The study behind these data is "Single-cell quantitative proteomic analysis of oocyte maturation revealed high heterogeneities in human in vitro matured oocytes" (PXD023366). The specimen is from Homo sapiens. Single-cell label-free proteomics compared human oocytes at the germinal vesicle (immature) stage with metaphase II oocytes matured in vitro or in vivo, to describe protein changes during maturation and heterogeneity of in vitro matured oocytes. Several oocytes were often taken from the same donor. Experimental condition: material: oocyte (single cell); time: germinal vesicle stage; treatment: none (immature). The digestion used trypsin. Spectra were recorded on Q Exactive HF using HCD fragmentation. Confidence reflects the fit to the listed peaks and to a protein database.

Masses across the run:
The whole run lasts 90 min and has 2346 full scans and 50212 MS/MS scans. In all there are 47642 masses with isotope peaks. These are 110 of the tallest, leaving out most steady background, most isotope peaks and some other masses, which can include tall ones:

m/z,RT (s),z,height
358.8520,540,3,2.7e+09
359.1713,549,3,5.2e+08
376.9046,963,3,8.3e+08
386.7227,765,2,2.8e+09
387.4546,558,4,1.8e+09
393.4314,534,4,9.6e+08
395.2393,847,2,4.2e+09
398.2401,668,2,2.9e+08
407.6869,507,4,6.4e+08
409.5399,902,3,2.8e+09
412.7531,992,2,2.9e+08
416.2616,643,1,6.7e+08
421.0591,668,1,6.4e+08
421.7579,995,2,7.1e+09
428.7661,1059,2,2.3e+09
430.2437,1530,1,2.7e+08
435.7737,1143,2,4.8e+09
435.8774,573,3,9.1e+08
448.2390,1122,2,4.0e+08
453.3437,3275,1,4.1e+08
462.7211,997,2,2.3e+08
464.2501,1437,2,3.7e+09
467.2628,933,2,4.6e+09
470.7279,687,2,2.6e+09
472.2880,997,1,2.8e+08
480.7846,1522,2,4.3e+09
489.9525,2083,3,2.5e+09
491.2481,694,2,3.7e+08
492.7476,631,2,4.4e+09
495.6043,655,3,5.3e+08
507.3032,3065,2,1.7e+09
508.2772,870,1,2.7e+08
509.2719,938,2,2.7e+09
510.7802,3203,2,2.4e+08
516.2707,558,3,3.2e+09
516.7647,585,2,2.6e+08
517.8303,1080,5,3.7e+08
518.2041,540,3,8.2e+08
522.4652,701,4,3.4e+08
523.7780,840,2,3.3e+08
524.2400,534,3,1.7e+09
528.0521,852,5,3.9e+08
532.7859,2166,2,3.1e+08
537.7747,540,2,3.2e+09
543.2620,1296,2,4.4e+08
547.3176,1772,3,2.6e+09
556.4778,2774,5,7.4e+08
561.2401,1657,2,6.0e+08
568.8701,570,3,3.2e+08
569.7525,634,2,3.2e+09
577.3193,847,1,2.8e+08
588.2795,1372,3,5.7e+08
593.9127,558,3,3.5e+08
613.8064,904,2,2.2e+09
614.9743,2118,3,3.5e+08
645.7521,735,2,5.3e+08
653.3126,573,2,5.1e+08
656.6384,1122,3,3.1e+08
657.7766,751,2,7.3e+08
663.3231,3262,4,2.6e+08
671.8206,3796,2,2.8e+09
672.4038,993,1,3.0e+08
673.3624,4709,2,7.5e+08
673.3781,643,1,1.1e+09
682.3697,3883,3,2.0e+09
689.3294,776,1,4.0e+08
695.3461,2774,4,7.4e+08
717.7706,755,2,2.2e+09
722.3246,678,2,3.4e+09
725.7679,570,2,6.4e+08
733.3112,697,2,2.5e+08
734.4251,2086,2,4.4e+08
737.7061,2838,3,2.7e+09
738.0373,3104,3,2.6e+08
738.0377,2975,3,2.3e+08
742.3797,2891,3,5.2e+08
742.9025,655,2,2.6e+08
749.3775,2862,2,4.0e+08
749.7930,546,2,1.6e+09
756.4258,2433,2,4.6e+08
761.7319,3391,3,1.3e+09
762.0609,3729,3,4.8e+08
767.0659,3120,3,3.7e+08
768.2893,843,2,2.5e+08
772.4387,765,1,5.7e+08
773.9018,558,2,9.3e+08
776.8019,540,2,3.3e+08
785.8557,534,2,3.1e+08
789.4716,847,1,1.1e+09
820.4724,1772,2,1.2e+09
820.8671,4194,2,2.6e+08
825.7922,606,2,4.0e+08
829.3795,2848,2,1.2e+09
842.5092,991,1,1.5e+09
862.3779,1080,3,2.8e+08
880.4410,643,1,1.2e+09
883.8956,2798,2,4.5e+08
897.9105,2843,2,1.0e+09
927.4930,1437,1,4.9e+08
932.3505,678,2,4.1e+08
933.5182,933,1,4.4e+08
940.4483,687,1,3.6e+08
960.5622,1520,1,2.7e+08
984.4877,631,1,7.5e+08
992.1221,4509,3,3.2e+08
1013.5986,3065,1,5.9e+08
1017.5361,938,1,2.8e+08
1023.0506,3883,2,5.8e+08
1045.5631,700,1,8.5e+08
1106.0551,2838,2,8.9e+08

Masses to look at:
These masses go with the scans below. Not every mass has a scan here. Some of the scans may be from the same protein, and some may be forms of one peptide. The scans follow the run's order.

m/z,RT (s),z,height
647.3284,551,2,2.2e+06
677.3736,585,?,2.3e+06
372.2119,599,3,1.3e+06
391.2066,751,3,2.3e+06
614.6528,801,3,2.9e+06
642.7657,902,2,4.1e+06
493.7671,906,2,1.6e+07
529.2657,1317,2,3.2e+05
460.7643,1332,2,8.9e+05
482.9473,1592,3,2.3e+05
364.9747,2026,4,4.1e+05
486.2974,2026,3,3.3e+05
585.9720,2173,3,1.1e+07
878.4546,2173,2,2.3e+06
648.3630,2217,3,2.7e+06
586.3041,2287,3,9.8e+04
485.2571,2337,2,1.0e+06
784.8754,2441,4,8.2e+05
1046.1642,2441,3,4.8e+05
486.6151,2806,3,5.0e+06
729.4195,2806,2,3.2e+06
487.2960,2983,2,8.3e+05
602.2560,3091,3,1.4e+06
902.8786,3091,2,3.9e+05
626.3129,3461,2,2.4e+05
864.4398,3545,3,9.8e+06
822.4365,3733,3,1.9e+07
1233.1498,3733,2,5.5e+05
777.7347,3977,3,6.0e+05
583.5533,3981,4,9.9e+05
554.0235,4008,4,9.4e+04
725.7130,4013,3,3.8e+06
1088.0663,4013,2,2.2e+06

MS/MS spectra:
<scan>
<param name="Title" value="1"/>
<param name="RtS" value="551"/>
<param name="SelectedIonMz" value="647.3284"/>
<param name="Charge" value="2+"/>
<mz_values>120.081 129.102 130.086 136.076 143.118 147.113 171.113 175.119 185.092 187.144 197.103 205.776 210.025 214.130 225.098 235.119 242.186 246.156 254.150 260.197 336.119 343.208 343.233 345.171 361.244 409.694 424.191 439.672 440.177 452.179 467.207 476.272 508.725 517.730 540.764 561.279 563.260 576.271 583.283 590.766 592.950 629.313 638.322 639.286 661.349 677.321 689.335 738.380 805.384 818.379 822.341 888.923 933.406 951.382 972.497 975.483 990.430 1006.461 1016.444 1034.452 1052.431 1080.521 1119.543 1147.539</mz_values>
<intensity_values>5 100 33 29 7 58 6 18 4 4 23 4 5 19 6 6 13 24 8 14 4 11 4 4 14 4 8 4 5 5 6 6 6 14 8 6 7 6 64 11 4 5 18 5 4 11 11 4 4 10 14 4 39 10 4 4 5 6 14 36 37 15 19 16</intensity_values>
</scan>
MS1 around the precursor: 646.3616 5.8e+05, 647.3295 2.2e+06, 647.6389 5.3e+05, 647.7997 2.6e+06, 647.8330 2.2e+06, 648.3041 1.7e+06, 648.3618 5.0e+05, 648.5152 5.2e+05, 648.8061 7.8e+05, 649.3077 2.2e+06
Best candidate: GRPSYQEDTIK
Chance of being right: 0.99
Source protein: KH domain-containing protein 3 (KHDC3L, Q587J8)
Fragment assignments:
147.113	y1
260.197	y2
361.244	y3
476.272	y4
1080.521	y9
540.764	y9^2
214.130	b2
561.279	b5
689.335	b6
345.171	b6^2
818.379	b7
409.694	b7^2
933.406	b8
467.207	b8^2
1034.452	b9
517.730	b9^2
1147.539	b10
129.102	y1-H2O
130.086	y1-NH3
242.186	y2-H2O
343.233	y3-H2O
197.103	b2-NH3
1016.444	b9-H2O
508.725	b9-H2O^2
1006.461	a9
1119.543	a10
638.322	prec-H2O^2
185.092	int PS
136.076	imm Y

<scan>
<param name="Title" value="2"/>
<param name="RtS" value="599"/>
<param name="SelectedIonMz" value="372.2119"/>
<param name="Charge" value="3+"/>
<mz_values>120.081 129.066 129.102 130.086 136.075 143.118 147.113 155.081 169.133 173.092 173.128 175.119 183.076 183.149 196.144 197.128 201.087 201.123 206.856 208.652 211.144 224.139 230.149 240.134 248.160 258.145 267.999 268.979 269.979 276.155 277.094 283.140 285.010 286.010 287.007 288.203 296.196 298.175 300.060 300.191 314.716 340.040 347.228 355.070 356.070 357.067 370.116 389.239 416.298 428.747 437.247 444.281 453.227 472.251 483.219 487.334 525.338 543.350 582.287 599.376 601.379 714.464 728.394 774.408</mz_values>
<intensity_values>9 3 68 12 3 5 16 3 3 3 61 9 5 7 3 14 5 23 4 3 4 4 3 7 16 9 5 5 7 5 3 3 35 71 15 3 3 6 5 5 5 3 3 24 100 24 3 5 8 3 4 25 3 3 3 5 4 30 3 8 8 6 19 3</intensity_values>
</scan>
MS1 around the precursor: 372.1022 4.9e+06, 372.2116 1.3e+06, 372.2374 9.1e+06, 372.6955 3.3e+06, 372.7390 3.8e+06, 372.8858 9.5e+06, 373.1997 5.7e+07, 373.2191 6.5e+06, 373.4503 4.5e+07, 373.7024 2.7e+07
Best candidate: QLVNEDLRK
Chance of being right: 0.90
Source protein: ATPase family AAA domain-containing protein 3C (ATAD3C, Q5T2N8)
Fragment assignments:
147.113	y1
416.298	y3
208.652	y3^2
774.408	y6
437.247	y7^2
129.102	y1-H2O
130.086	y1-NH3
224.139	b2-H2O

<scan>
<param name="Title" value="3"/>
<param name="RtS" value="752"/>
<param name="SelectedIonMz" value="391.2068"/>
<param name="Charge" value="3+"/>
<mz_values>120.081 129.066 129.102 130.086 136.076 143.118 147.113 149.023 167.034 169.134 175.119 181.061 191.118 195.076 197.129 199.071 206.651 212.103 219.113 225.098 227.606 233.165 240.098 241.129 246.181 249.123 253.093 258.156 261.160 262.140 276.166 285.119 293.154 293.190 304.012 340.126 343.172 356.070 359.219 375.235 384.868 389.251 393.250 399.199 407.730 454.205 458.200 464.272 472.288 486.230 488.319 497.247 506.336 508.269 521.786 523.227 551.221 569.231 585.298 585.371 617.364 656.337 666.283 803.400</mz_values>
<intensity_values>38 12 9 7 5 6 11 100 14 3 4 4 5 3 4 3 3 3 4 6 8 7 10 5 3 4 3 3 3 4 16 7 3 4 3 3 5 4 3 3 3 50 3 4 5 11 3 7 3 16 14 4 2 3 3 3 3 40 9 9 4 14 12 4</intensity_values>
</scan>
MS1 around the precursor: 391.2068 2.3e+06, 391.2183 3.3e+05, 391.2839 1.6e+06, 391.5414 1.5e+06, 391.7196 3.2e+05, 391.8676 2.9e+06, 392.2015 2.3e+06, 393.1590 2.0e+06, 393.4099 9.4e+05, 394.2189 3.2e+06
Best candidate: EDARDPVTRL
Chance of being right: 0.99
Source protein: KH domain-containing protein 3 (KHDC3L, Q587J8)
Fragment assignments:
389.251	y3
488.319	y4
585.371	y5
293.190	y5^2
464.272	y8^2
521.786	y9^2
454.205	b4-H2O
227.606	b4-H2O^2
569.231	b5-H2O
285.119	b5-H2O^2
666.283	b6-H2O
343.172	int DAR
458.200	int DARD
Further peaks fit a co-eluting peptide: EQLFAVSHDK (3+), giving y1 147.113, y2 262.140, y3 399.199, y4 486.230, y5 585.298, y6 656.337, y7 803.400

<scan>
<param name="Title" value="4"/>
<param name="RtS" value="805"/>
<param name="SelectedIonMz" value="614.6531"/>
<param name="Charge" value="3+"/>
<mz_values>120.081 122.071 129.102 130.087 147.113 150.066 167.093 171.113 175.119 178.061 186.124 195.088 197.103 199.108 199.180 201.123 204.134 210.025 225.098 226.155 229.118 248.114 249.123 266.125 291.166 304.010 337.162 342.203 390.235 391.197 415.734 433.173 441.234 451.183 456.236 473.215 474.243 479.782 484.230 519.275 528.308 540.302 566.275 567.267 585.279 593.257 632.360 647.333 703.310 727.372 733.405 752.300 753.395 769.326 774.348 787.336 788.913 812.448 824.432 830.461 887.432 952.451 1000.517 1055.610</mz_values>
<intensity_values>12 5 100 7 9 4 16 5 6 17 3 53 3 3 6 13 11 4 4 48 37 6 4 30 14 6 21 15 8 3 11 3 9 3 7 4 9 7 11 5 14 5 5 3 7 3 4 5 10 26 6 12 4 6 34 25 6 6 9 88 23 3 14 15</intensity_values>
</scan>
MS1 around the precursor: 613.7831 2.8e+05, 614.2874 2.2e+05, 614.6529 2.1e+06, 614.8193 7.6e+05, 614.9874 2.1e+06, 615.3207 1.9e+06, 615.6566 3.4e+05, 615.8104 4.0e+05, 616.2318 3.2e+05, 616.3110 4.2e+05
Best candidate: GHAAFTSDPKPTIEVSGK
Chance of being right: 0.99
Source protein: Glutathione reductase, mitochondrial (GSR, P00390)
Fragment assignments:
147.113	y1
204.134	y2
291.166	y3
390.235	y4
519.275	y5
632.360	y6
733.405	y7
830.461	y8
415.734	y8^2
479.782	y9^2
1055.610	y10
528.308	y10^2
753.395	y14^2
788.913	y15^2
824.432	y16^2
195.088	b2
266.125	b3
337.162	b4
484.230	b5
585.279	b6
787.336	b8
129.102	y1-H2O
130.087	y1-NH3
186.124	y2-H2O
812.448	y8-H2O
248.114	b3-H2O
567.267	b6-H2O
769.326	b8-H2O
167.093	a2
456.236	a5
171.113	int PT-CO
199.108	int PT
226.155	int PK
249.123	int FT
391.197	int AAFT
441.234	int PTIE
451.183	int FTSD
540.302	int PTIEV
120.081	imm F
Further peaks fit a co-eluting peptide: VEIIANDQGNR (2+), giving y1 175.119, b2 229.118, b3 342.203, y4 474.243, y6 703.310, y7 774.348, y8 887.432, y9 1000.517

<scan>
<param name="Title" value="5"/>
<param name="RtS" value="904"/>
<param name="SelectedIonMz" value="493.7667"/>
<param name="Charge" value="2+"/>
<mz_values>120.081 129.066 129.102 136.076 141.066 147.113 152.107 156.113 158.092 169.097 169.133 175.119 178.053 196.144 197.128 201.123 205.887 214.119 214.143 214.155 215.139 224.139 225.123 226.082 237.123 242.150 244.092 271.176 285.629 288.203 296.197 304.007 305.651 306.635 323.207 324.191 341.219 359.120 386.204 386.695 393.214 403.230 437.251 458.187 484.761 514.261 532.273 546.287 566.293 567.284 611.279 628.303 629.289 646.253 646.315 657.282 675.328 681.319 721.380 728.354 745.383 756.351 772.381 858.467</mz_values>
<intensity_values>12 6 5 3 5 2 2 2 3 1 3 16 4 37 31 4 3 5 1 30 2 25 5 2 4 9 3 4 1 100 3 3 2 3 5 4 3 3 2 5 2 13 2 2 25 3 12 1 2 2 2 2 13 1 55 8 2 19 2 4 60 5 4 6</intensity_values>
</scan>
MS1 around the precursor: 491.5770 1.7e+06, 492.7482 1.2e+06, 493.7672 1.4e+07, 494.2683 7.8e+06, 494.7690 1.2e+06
Best candidate: QLVNEDLR
Chance of being right: 0.99
Source protein: ATPase family AAA domain-containing protein 3C (ATAD3C, Q5T2N8)
Fragment assignments:
175.119	y1
288.203	y2
403.230	y3
532.273	y4
646.315	y5
745.383	y6
858.467	y7
242.150	b2
341.219	b3
158.092	y1-NH3
271.176	y2-NH3
386.204	y3-NH3
514.261	y4-H2O
628.303	y5-H2O
629.289	y5-NH3
728.354	y6-NH3
224.139	b2-H2O
225.123	b2-NH3
323.207	b3-H2O
324.191	b3-NH3
437.251	b4-H2O
566.293	b5-H2O
681.319	b6-H2O
214.155	a2
484.761	prec-H2O^2
214.119	int VN
226.082	int NE-H2O
244.092	int NE
359.120	int NED
458.187	int VNED

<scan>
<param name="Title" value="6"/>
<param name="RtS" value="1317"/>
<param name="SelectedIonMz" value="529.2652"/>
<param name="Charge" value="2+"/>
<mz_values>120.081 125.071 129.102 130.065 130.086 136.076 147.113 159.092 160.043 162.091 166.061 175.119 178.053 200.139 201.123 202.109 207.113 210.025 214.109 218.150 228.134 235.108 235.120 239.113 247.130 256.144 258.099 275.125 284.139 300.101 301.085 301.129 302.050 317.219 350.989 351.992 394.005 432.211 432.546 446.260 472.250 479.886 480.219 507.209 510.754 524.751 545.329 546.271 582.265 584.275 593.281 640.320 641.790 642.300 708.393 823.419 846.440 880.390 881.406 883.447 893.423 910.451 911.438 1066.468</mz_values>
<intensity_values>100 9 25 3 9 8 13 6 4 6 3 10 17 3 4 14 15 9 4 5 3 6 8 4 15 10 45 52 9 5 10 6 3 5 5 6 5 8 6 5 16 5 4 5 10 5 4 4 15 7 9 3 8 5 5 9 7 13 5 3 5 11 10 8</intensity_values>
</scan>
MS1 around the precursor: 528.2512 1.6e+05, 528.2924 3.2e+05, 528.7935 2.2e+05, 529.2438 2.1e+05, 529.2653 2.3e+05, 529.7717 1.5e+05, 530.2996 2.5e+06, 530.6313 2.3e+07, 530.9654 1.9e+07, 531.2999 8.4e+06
Best candidate: FSDYVEVAK
Chance of being right: 0.99
Source protein: Phosphatase and actin regulator 3 (PHACTR3, Q96KR7)
Fragment assignments:
147.113	y1
218.150	y2
317.219	y3
446.260	y4
545.329	y5
708.393	y6
823.419	y7
910.451	y8
235.108	b2
129.102	y1-H2O
130.086	y1-NH3
200.139	y2-H2O
201.123	y2-NH3
893.423	y8-NH3
207.113	a2
507.209	int DYVE
120.081	imm F
136.076	imm Y

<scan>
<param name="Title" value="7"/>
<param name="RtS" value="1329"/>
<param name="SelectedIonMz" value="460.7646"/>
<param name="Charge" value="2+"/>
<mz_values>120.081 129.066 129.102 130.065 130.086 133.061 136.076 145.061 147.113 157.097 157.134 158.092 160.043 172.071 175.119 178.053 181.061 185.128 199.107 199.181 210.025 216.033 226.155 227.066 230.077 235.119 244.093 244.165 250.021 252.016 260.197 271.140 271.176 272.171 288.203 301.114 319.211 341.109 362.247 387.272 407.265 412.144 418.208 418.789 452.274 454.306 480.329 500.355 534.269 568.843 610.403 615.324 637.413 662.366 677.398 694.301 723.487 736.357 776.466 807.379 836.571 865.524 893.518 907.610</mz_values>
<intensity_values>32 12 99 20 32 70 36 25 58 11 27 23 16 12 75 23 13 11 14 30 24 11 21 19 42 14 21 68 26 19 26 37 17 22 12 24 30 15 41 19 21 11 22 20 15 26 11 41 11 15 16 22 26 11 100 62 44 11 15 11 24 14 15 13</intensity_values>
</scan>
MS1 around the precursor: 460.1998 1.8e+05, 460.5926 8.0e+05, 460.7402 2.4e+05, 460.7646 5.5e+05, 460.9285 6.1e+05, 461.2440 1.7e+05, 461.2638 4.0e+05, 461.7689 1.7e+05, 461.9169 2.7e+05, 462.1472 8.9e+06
Best candidate: SGVGNVFIK
Chance of being right: 0.99
Source protein: Polyadenylate-binding protein 4 (PABPC4, Q13310) (or a close relative)
Fragment assignments:
147.113	y1
260.197	y2
407.265	y3
677.398	y6
776.466	y7
145.061	b2
129.102	y1-H2O
130.086	y1-NH3
120.081	imm F
Further peaks fit a co-eluting peptide: DQDNAIIRPLPK (3+), giving b2 244.093, y2 244.165, y5 610.403, y6 723.487, y7 836.571, y8 907.610

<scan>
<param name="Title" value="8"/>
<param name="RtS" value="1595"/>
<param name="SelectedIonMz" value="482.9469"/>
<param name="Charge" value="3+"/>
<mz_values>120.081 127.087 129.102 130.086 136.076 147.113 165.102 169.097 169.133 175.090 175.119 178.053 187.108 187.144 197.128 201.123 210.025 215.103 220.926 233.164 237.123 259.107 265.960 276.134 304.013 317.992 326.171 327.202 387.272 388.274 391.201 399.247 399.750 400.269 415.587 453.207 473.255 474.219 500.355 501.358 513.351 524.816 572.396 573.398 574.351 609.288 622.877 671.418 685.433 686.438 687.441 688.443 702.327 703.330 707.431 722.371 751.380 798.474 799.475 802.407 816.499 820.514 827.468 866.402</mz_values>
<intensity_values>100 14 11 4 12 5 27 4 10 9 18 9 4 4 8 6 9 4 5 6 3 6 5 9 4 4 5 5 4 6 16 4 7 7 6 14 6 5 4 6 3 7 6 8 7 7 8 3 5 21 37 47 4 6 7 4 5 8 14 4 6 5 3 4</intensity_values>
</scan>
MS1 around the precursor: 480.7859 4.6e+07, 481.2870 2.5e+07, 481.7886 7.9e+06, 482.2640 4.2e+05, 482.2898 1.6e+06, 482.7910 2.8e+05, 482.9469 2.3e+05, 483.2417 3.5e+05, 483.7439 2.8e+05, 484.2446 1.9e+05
Best candidate: AMPVEVLGHLPKR
Chance of being right: 0.90
Source protein: KH domain-containing protein 3 (KHDC3L, Q587J8)
Fragment assignments:
175.119	y1
400.269	y3
513.351	y4
707.431	y6
820.514	y7
524.816	y9^2
574.351	y10^2
622.877	y11^2
415.587	y11^3
175.090	a2

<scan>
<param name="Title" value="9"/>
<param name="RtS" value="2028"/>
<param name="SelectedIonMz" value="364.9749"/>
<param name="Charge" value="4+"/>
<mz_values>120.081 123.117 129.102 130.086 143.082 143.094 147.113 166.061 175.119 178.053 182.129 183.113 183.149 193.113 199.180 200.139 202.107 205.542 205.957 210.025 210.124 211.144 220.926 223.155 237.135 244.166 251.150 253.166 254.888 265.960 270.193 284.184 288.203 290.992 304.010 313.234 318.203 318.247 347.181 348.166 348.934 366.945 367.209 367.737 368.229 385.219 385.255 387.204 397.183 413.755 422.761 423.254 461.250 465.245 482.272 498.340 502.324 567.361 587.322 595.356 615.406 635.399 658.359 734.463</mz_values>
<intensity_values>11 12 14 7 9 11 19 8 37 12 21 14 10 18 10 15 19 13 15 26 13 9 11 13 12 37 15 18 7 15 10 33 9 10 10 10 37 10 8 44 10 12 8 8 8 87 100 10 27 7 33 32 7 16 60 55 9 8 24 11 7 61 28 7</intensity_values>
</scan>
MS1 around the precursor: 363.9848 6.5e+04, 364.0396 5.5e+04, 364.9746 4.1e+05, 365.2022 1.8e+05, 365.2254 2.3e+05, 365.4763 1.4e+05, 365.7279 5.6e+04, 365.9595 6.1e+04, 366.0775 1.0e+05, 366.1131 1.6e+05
Best candidate: LRDPLQVHLPLR
Chance of being right: 0.99
Source protein: Calcium uniporter protein, mitochondrial (MCU, Q8NE86)
Fragment assignments:
175.119	y1
288.203	y2
385.255	y3
498.340	y4
635.399	y5
318.203	y5^2
734.463	y6
367.737	y6^2
270.193	b2
385.219	b3
193.113	b3^2
482.272	b4
595.356	b5
368.229	y3-NH3
423.254	y7-NH3^2
253.166	b2-NH3
367.209	b3-H2O
465.245	b4-NH3
567.361	a5
183.149	int PL-CO
211.144	int PL
223.155	int HL-CO
237.135	int VH
251.150	int HL

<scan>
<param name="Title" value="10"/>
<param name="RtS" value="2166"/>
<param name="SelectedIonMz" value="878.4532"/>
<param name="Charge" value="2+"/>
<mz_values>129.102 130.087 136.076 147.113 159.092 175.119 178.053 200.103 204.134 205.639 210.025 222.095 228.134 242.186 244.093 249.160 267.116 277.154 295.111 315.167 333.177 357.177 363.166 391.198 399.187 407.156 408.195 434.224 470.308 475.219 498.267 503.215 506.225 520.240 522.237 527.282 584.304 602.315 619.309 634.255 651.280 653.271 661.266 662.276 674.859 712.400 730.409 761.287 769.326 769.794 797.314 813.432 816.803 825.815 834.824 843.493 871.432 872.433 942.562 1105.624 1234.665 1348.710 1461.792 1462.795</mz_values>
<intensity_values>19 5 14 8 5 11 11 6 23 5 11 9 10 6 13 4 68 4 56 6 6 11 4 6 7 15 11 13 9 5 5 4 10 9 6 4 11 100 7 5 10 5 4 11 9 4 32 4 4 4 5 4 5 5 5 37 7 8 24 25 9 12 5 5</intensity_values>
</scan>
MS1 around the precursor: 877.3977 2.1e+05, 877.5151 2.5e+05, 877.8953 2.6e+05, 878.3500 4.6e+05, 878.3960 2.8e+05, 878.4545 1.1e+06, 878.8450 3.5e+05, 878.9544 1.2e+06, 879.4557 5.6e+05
Best candidate: MYLNEYVLKPATEGK
Chance of being right: 0.99
Source protein: ATPase family AAA domain-containing protein 3C (ATAD3C, Q5T2N8)
Fragment assignments:
147.113	y1
204.134	y2
333.177	y3
434.224	y4
602.315	y6
730.409	y7
843.493	y8
942.562	y9
1105.624	y10
1234.665	y11
1348.710	y12
674.859	y12^2
1461.792	y13
295.111	b2
408.195	b3
522.237	b4
651.280	b5
129.102	y1-H2O
130.087	y1-NH3
315.167	y3-H2O
584.304	y6-H2O
712.400	y7-H2O
634.255	b5-NH3
797.314	b6-NH3
267.116	a2
228.134	int LN
242.186	int LK
244.093	int NE
249.160	int YL-CO
277.154	int YL
357.177	int LNE
391.198	int YLN
399.187	int PATE
407.156	int NEY
506.225	int NEYV
520.240	int YLNE
136.076	imm Y
1462.795	y13 13C

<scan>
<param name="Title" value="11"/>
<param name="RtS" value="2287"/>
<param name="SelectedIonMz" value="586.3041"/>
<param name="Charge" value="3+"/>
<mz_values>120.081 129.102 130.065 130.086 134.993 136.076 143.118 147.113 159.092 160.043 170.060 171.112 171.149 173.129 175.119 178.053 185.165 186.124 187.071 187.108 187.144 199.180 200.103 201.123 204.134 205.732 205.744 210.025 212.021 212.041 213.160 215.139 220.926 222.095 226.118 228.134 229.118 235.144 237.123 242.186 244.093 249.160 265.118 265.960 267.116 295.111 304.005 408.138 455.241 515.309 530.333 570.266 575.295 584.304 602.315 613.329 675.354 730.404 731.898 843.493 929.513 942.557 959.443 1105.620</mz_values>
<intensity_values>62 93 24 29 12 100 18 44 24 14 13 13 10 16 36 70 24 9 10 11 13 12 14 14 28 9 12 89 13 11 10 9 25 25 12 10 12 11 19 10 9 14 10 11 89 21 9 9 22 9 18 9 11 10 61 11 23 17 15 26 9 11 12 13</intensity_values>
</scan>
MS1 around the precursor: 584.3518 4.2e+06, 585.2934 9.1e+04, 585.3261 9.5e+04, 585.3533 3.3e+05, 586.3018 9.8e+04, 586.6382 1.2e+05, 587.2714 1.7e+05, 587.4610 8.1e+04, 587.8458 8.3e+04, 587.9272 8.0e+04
Against scan 10, this peptide measures about 1.00 Da heavier. Recurring here: scan 10's b2, y1, y2, y6, y7, y8, y9 and y10. Moved by the same mass, divided by the ion's charge: that scan's y12^2 to 675.354.
Best candidate: MYLN(+0.98)EYVLKPATEGK
Chance of being right: 0.80
Competing matches: MYLNEYVLKPATEGK selected as M+1 (confidence 0.05)
A deamidated peptide is hard to tell from a heavier isotope of the unmodified one.
Source protein: ATPase family AAA domain-containing protein 3C (ATAD3C, Q5T2N8)
Fragment assignments under the best match:
147.113	y1
204.134	y2
602.315	y6
730.404	y7
843.493	y8
942.557	y9
1105.620	y10
675.354	y12^2
731.898	y13^2
295.111	b2
129.102	y1-H2O
130.086	y1-NH3
186.124	y2-H2O
187.108	y2-NH3
584.304	y6-H2O
267.116	a2
408.138	int N(+0.98)EY
136.076	imm Y

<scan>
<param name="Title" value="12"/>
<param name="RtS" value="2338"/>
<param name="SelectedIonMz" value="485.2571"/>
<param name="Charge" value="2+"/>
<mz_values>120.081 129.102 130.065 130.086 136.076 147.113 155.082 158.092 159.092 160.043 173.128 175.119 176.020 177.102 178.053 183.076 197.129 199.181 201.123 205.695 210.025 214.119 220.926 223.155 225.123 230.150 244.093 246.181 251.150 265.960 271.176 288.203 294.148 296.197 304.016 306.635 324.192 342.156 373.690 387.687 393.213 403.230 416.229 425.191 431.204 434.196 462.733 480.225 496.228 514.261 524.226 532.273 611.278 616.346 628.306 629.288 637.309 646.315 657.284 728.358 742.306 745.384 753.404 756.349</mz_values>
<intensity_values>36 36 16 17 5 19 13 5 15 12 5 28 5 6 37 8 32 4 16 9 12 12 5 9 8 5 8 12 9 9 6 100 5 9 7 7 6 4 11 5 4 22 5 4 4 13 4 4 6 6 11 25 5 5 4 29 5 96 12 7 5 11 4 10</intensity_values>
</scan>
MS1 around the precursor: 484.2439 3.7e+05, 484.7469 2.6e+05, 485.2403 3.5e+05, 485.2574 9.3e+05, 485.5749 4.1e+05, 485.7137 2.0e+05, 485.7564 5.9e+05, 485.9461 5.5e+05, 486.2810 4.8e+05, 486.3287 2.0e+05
Against scan 5, this peptide measures about 17.02 Da lighter. Recurring here: scan 5's y1, y2, y3, y4, y5 and y6. Shifted by that mass: that scan's b2 to 225.123, b3 to 324.192.
Best candidate: (-17.03)-QLVNEDLR
Chance of being right: 0.90
Source protein: ATPase family AAA domain-containing protein 3C (ATAD3C, Q5T2N8)
Fragment assignments:
175.119	y1
288.203	y2
403.230	y3
532.273	y4
646.315	y5
745.384	y6
225.123	b2
324.192	b3
158.092	y1-NH3
271.176	y2-NH3
514.261	y4-H2O
628.306	y5-H2O
629.288	y5-NH3
728.358	y6-NH3
197.129	a2
296.197	a3
214.119	int VN
244.093	int NE

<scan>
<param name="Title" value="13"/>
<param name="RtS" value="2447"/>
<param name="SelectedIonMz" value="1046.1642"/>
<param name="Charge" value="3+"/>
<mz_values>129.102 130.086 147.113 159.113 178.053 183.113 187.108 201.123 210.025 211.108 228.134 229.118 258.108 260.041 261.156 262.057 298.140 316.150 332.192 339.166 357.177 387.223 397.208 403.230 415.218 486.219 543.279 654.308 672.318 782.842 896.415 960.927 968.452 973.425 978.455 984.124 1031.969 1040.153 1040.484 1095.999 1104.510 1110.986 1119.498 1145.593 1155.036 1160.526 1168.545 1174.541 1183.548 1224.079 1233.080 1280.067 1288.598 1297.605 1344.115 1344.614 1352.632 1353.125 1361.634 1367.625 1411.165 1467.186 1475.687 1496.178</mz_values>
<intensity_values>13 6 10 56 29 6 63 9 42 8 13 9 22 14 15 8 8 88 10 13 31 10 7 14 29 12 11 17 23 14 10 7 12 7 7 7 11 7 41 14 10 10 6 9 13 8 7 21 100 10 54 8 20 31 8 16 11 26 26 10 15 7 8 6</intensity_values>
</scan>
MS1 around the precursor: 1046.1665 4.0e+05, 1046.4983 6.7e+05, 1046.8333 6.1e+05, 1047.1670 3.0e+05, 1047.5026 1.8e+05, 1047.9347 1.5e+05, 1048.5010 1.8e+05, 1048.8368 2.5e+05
Best candidate: SVEVQEVGTQGSPVEVQEAGTQQSLQAANK with a calcium ion in place of two protons (+37.947 Da) (unlocalised)
Chance of being right: 0.90
Source protein: KH domain-containing protein 3 (KHDC3L, Q587J8)
Fragment assignments:
147.113	y1
261.156	y2
332.192	y3
403.230	y4
1145.593	y11
968.452	y18^2
1040.484	y20^2
1104.510	y21^2
1155.036	y22^2
1183.548	y23^2
1233.080	y24^2
1297.605	y25^2
1361.634	y26^2
1411.165	y27^2
1475.687	y28^2
984.124	y28^3
187.108	b2
316.150	b3
415.218	b4
543.279	b5
672.318	b6
129.102	y1-H2O
130.086	y1-NH3
1031.969	y20-NH3^2
1095.999	y21-NH3^2
1174.541	y23-H2O^2
1224.079	y24-H2O^2
1288.598	y25-H2O^2
1352.632	y26-H2O^2
1353.125	y26-NH3^2
1467.186	y28-NH3^2
298.140	b3-H2O
397.208	b4-H2O
654.308	b6-H2O
159.113	a2
387.223	a4
1040.153	prec-H2O^3
183.113	int SL-H2O
201.123	int SL
211.108	int VE-H2O
228.134	int VQ
229.118	int VE
258.108	int QE
339.166	int EVQ-H2O
357.177	int EVQ
486.219	int EVQE

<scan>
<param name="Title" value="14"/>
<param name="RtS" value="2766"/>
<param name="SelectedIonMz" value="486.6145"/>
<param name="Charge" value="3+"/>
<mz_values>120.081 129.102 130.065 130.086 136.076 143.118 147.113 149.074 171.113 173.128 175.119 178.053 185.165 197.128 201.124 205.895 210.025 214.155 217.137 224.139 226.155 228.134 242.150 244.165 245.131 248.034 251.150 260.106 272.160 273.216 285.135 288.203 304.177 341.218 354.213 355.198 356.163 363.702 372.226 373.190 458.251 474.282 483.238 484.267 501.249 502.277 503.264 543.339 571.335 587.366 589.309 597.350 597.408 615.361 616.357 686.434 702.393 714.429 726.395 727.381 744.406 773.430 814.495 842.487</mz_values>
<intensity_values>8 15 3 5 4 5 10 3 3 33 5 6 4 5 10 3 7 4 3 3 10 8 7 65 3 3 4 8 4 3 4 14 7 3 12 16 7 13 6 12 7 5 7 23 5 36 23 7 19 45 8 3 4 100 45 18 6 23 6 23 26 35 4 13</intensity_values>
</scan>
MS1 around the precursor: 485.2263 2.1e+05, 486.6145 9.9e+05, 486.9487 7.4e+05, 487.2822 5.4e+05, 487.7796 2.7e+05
Best candidate: RFPTLVQLMQPK
Chance of being right: 0.99
Source protein: KH domain-containing protein 3 (KHDC3L, Q587J8)
Fragment assignments:
147.113	y1
244.165	y2
372.226	y3
503.264	y4
744.406	y6
304.177	b2
502.277	b4
615.361	b5
714.429	b6
842.487	b7
129.102	y1-H2O
130.086	y1-NH3
226.155	y2-H2O
354.213	y3-H2O
355.198	y3-NH3
727.381	y6-NH3
484.267	b4-H2O
597.350	b5-H2O
474.282	a4
587.366	a5
686.434	a6
814.495	a7
214.155	int QL-CO
217.137	int LM-CO
228.134	int VQ
242.150	int QL
245.131	int LM
260.106	int MQ
341.218	int LVQ
373.190	int QLM
501.249	int QLMQ
120.081	imm F

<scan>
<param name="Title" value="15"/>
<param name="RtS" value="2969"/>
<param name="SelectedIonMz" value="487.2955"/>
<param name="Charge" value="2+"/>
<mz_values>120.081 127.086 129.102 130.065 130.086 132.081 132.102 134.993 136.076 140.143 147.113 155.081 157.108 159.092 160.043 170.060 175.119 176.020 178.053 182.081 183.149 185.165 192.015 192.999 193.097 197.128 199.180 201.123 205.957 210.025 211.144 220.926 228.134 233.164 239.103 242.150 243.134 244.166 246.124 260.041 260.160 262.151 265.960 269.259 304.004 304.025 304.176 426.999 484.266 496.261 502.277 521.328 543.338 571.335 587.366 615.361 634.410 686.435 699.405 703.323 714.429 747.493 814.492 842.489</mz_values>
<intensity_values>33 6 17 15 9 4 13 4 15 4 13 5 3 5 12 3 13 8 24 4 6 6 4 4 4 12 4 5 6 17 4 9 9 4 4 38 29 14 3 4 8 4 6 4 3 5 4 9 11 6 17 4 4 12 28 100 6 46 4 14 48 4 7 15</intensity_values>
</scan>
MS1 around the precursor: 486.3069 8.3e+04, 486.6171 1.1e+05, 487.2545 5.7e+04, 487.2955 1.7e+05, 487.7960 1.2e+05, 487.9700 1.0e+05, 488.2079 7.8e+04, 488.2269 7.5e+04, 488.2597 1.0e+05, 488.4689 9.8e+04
Compared with scan 14, this peptide measures about 484.25 Da lighter. Recurring here: that scan's b2, b4, b5, b6 and b7. Moved by the same mass: that scan's y6 to 260.160 (y2 here).
Best candidate: RFPTLVQL
Chance of being right: 0.98
Source protein: KH domain-containing protein 3 (KHDC3L, Q587J8)
Fragment assignments:
132.102	y1
260.160	y2
304.176	b2
502.277	b4
615.361	b5
714.429	b6
842.489	b7
242.150	y2-H2O
243.134	y2-NH3
484.266	b4-H2O
587.366	a5
686.435	a6
814.492	a7
120.081	imm F

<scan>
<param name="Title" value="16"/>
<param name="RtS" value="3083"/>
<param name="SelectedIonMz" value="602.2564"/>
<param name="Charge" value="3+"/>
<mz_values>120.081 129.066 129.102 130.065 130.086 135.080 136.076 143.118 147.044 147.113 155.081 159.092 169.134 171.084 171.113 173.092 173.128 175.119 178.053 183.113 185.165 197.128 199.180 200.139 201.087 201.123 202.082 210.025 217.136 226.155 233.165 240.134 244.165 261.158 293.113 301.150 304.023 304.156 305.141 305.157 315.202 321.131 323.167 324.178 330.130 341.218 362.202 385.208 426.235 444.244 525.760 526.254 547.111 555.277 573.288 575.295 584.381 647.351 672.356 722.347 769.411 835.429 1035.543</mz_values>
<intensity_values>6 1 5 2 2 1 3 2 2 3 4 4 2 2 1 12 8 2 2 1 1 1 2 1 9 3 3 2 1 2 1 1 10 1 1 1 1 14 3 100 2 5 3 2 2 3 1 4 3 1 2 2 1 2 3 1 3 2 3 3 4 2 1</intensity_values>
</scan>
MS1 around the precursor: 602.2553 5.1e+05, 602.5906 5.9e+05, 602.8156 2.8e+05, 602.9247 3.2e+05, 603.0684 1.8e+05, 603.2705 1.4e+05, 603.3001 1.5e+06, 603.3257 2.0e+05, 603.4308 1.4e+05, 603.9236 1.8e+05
Best candidate: AEEYEFLTPVEEAPK, carrying an iron(III) ion in place of three protons (+52.911 Da) at an undetermined site
Chance of being right: 0.90
Source protein: Rho GDP-dissociation inhibitor 1 (ARHGDIA, P52565)
Fragment assignments:
147.113	y1
244.165	y2
315.202	y3
444.244	y4
573.288	y5
672.356	y6
769.411	y7
385.208	y7^2
201.087	b2
129.102	y1-H2O
130.086	y1-NH3
226.155	y2-H2O
426.235	y4-H2O
555.277	y5-H2O
173.092	a2
330.130	int EEA
526.254	int PVEEA
120.081	imm F
136.076	imm Y

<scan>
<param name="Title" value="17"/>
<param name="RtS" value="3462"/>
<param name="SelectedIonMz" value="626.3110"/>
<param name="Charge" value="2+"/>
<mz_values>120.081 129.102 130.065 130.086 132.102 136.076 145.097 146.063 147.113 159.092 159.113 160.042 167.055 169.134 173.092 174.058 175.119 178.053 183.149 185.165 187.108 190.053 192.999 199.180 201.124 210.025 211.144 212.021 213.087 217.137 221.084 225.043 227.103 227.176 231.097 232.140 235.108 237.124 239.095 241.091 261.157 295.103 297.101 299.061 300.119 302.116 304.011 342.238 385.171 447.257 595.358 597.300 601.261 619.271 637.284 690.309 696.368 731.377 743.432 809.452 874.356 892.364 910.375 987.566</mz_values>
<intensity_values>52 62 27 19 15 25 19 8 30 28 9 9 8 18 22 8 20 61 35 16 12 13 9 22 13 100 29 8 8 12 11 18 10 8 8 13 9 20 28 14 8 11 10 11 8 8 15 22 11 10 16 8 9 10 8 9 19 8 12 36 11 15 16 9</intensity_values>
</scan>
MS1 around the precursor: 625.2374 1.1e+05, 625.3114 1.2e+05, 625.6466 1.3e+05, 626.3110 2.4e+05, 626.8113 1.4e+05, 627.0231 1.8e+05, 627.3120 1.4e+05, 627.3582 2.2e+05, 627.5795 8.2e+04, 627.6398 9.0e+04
Best candidate: TATESFASDPIL
Chance of being right: 0.75
Source protein: Pyruvate kinase PKM (PKM, P14618), if the peptide is right
Fragment assignments:
132.102	y1
342.238	y3
173.092	b2
637.284	b6
910.375	b9
227.176	y2-H2O
385.171	b4-H2O
619.271	b6-H2O
690.309	b7-H2O
892.364	b9-H2O
145.097	a2
120.081	imm F

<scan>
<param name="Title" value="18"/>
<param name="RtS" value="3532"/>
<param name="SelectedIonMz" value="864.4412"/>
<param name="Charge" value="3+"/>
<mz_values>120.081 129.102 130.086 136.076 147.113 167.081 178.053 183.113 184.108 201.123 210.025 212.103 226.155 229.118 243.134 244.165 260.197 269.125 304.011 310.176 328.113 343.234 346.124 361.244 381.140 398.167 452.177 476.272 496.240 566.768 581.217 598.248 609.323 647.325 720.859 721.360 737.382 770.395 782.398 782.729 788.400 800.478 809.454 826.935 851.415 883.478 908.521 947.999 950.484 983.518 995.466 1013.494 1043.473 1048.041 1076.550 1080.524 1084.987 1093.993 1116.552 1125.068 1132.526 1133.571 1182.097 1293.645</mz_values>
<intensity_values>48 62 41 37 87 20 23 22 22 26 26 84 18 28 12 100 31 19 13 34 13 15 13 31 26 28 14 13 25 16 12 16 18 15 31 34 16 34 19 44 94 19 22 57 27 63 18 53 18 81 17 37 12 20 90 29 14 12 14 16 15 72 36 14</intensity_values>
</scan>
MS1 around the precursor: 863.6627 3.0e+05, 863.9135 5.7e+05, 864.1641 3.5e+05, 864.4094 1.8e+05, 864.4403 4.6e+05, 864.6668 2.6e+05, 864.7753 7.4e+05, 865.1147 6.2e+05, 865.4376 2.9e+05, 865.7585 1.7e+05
Against scan 1, the neutral mass is about 1297.66 Da heavier. The peaks in common include that scan's y1, y2, y3, y4 and y9.
Best candidate: LDPNGEAEILVFGRPSYQEDTIK
Chance of being right: 0.99
Source protein: KH domain-containing protein 3 (KHDC3L, Q587J8)
Fragment assignments:
147.113	y1
260.197	y2
361.244	y3
476.272	y4
1080.524	y9
1293.645	y11
647.325	y11^2
720.859	y12^2
770.395	y13^2
826.935	y14^2
883.478	y15^2
947.999	y16^2
983.518	y17^2
1048.041	y18^2
1076.550	y19^2
1133.571	y20^2
1182.097	y21^2
788.400	y21^3
229.118	b2
129.102	y1-H2O
130.086	y1-NH3
343.234	y3-H2O
1125.068	y20-NH3^2
201.123	a2
184.108	int PN-CO
212.103	int PN
243.134	int EI
269.125	int PNG
328.113	int EDT-H2O
346.124	int EDT
398.167	int PNGE
598.248	int PNGEAE
120.081	imm F
136.076	imm Y
721.360	y12^2 13C

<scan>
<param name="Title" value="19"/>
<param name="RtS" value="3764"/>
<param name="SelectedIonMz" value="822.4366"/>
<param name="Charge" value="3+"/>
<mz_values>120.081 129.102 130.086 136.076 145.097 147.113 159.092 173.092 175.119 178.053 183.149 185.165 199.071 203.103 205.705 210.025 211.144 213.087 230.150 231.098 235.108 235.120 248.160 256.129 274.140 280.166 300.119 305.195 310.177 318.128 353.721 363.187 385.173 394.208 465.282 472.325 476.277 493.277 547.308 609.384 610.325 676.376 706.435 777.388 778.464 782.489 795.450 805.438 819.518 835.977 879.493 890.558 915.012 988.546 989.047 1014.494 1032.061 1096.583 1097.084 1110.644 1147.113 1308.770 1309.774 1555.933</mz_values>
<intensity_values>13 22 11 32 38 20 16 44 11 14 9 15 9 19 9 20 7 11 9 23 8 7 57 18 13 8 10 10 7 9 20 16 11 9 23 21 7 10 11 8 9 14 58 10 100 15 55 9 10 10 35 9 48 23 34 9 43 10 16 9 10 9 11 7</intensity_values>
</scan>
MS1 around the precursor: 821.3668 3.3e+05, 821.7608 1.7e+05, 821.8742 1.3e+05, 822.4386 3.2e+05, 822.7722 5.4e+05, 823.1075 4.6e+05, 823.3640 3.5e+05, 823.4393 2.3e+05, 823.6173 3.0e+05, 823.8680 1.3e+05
Best candidate: TATESFASDPILYRPVAVALDTK
Chance of being right: 0.99
Source protein: Pyruvate kinase PKM (PKM, P14618)
Fragment assignments:
147.113	y1
248.160	y2
363.187	y3
547.308	y5
1555.933	y14
778.464	y14^2
835.977	y15^2
879.493	y16^2
915.012	y17^2
988.546	y18^2
1032.061	y19^2
1096.583	y20^2
1147.113	y21^2
173.092	b2
274.140	b3
129.102	y1-H2O
130.086	y1-NH3
230.150	y2-H2O
256.129	b3-H2O
385.173	b4-H2O
145.097	a2
183.149	int PI-CO
203.103	int TE-CO
211.144	int PI
213.087	int DP
231.098	int TE
235.108	int SF
300.119	int SDP
318.128	int TES
120.081	imm F
136.076	imm Y
989.047	y18^2 13C
1097.084	y20^2 13C

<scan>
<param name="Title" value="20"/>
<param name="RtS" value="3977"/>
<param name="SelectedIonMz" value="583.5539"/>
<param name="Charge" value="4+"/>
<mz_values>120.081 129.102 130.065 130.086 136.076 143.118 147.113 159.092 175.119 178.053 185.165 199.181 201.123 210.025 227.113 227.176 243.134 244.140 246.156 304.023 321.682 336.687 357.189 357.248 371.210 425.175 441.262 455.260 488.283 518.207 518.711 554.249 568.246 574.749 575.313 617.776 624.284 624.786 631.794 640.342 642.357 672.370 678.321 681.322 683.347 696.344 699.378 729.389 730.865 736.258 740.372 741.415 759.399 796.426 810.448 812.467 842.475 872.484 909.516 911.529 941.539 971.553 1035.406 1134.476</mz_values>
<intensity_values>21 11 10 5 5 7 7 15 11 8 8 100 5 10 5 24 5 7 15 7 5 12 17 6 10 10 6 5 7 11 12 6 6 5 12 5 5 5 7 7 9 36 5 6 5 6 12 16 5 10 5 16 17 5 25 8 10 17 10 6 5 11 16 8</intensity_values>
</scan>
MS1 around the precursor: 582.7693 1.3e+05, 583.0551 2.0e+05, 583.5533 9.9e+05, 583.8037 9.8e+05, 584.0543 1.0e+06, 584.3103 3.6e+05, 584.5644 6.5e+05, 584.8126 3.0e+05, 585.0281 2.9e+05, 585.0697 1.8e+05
Best candidate: LLSRPQDVLEGVVLSPSLEAR, carrying an iron(III) ion in place of three protons (+52.911 Da) at an undetermined site
Chance of being right: 0.90
Source protein: ATPase family AAA domain-containing protein 3C (ATAD3C, Q5T2N8) (or a close relative)
Fragment assignments:
175.119	y1
246.156	y2
488.283	y4
575.313	y5
672.370	y6
336.687	y6^2
759.399	y7
872.484	y8
971.553	y9
227.176	b2
810.448	b7
909.516	b8
455.260	b8^2
357.189	y3-H2O
199.181	a2
201.123	int LS
243.134	int LE
244.140	int SR

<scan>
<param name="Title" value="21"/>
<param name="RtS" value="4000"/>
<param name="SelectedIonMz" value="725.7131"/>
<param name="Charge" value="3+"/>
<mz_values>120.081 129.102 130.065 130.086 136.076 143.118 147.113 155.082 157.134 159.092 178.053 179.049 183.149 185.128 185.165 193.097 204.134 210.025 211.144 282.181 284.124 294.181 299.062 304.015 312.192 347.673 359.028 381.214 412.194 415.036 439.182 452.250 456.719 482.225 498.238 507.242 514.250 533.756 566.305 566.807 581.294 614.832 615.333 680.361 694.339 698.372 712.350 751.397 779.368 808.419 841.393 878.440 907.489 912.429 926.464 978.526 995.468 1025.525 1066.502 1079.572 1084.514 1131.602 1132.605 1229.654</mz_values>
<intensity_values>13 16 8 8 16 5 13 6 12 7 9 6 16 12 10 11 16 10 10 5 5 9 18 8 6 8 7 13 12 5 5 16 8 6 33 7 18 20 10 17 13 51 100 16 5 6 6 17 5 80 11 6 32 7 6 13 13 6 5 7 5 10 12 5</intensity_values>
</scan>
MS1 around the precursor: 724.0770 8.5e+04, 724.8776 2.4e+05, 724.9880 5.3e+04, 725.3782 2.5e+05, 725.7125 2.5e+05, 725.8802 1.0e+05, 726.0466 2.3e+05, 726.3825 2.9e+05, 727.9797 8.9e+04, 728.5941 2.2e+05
Best candidate: LAPITSDPTEATAVGAVEASFK
Chance of being right: 0.99
Source protein: Pyruvate kinase PKM (PKM, P14618)
Fragment assignments:
147.113	y1
294.181	y2
381.214	y3
452.250	y4
581.294	y5
680.361	y6
751.397	y7
808.419	y8
907.489	y9
978.526	y10
1079.572	y11
185.128	b2
282.181	b3
698.372	b7
129.102	y1-H2O
130.086	y1-NH3
1132.605	y12-H2O
566.807	y12-H2O^2
157.134	a2
312.192	int PIT
514.250	int PITSD
120.081	imm F

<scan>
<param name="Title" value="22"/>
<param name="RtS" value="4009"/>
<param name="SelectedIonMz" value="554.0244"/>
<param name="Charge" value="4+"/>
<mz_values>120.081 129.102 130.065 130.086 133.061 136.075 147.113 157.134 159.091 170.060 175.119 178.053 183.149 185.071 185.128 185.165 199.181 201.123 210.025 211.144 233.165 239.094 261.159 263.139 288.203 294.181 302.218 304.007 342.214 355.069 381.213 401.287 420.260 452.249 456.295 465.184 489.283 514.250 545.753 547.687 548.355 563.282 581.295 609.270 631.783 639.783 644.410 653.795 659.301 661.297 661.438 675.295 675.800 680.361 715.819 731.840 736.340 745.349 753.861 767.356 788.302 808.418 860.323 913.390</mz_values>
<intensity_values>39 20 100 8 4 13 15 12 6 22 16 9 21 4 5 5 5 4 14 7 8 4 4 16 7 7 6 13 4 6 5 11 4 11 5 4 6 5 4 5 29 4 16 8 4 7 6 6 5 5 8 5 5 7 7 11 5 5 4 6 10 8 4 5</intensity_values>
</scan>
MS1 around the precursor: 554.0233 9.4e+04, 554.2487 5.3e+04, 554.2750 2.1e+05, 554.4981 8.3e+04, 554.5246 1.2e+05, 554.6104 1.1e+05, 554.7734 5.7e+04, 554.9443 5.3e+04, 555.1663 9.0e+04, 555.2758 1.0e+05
Best candidate: LAPITSDPTEATAVGAVEASFK with a potassium ion in place of a proton (+37.956 Da) (unlocalised)
Chance of being right: 0.40
Source protein: Pyruvate kinase PKM (PKM, P14618), if the peptide is right
Fragment assignments:
147.113	y1
294.181	y2
381.213	y3
452.249	y4
581.295	y5
680.361	y6
808.418	y8
659.301	y13^2
185.128	b2
129.102	y1-H2O
130.086	y1-NH3
563.282	y5-H2O
157.134	a2
514.250	int PITSD
120.081	imm F

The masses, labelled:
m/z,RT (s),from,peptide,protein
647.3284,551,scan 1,GRPSYQEDTIK,KHDC3L
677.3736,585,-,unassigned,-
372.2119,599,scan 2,QLVNEDLRK,ATAD3C
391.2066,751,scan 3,EDARDPVTRL,KHDC3L
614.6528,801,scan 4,GHAAFTSDPKPTIEVSGK,GSR
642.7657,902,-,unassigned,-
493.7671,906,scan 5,QLVNEDLR,ATAD3C
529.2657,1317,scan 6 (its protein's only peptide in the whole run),FSDYVEVAK,PHACTR3 (rests on one peptide)
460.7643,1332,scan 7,SGVGNVFIK,PABPC4 (or a close relative)
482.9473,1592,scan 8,AMPVEVLGHLPKR,KHDC3L
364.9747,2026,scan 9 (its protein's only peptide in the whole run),LRDPLQVHLPLR,MCU (rests on one peptide)
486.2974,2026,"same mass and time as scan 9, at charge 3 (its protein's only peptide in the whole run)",LRDPLQVHLPLR,MCU (rests on one peptide)
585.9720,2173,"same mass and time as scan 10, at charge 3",MYLNEYVLKPATEGK,ATAD3C
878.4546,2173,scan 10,MYLNEYVLKPATEGK,ATAD3C
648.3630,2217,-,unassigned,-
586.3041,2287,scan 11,MYLN(+0.98)EYVLKPATEGK (uncertain),ATAD3C
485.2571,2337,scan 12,(-17.03)-QLVNEDLR,ATAD3C
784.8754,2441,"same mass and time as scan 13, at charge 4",SVEVQEVGTQGSPVEVQEAGTQQSLQAANK with a calcium ion in place of two protons (+37.947 Da); the site is not settled,KHDC3L
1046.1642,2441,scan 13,SVEVQEVGTQGSPVEVQEAGTQQSLQAANK + a calcium ion in place of two protons (+37.947 Da) (site open),KHDC3L
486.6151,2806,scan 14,RFPTLVQLMQPK,KHDC3L
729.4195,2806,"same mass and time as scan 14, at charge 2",RFPTLVQLMQPK,KHDC3L
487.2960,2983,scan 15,RFPTLVQL,KHDC3L
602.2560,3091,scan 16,AEEYEFLTPVEEAPK with an iron(III) ion in place of three protons (+52.911 Da) (unlocalised),ARHGDIA
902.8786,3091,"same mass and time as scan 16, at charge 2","AEEYEFLTPVEEAPK and an iron(III) ion in place of three protons (+52.911 Da), position not fixed by the fragments",ARHGDIA
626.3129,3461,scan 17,TATESFASDPIL (uncertain),"PKM, if the peptide is right"
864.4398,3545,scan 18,LDPNGEAEILVFGRPSYQEDTIK,KHDC3L
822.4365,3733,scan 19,TATESFASDPILYRPVAVALDTK,PKM
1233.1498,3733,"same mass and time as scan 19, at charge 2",TATESFASDPILYRPVAVALDTK,PKM
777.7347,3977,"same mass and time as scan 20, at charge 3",LLSRPQDVLEGVVLSPSLEAR with an iron(III) ion in place of three protons (+52.911 Da); the site is not settled,ATAD3C (or a close relative)
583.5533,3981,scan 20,"LLSRPQDVLEGVVLSPSLEAR plus an iron(III) ion in place of three protons (+52.911 Da), site not determined",ATAD3C (or a close relative)
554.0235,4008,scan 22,LAPITSDPTEATAVGAVEASFK with a potassium ion in place of a proton (+37.956 Da) (unlocalised) (only a guess),"PKM, if the peptide is right"
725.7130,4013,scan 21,LAPITSDPTEATAVGAVEASFK,PKM
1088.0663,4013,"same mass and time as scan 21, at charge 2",LAPITSDPTEATAVGAVEASFK,PKM

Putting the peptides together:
- Scans 1, 3, 8, 13, 14, 15 and 18: 7 peptides of KH domain-containing protein 3 (KHDC3L, Q587J8). These scans cover residues 6-30, 79-101, 159-188 and 208-217 of its 217 residues.
- Scans 2, 5, 10, 11, 12 and 20: 4 peptides of ATPase family AAA domain-containing protein 3C (ATAD3C, Q5T2N8). These scans cover residues 26-34, 132-152 and 312-326 of its 411 residues. 1 of the peptides could also come from a close relative.
- Scans 19 and 21: 2 peptides of Pyruvate kinase PKM (PKM, P14618). These scans cover residues 93-115 and 401-422 of its 531 residues. Scans 17 and 22 may belong here too.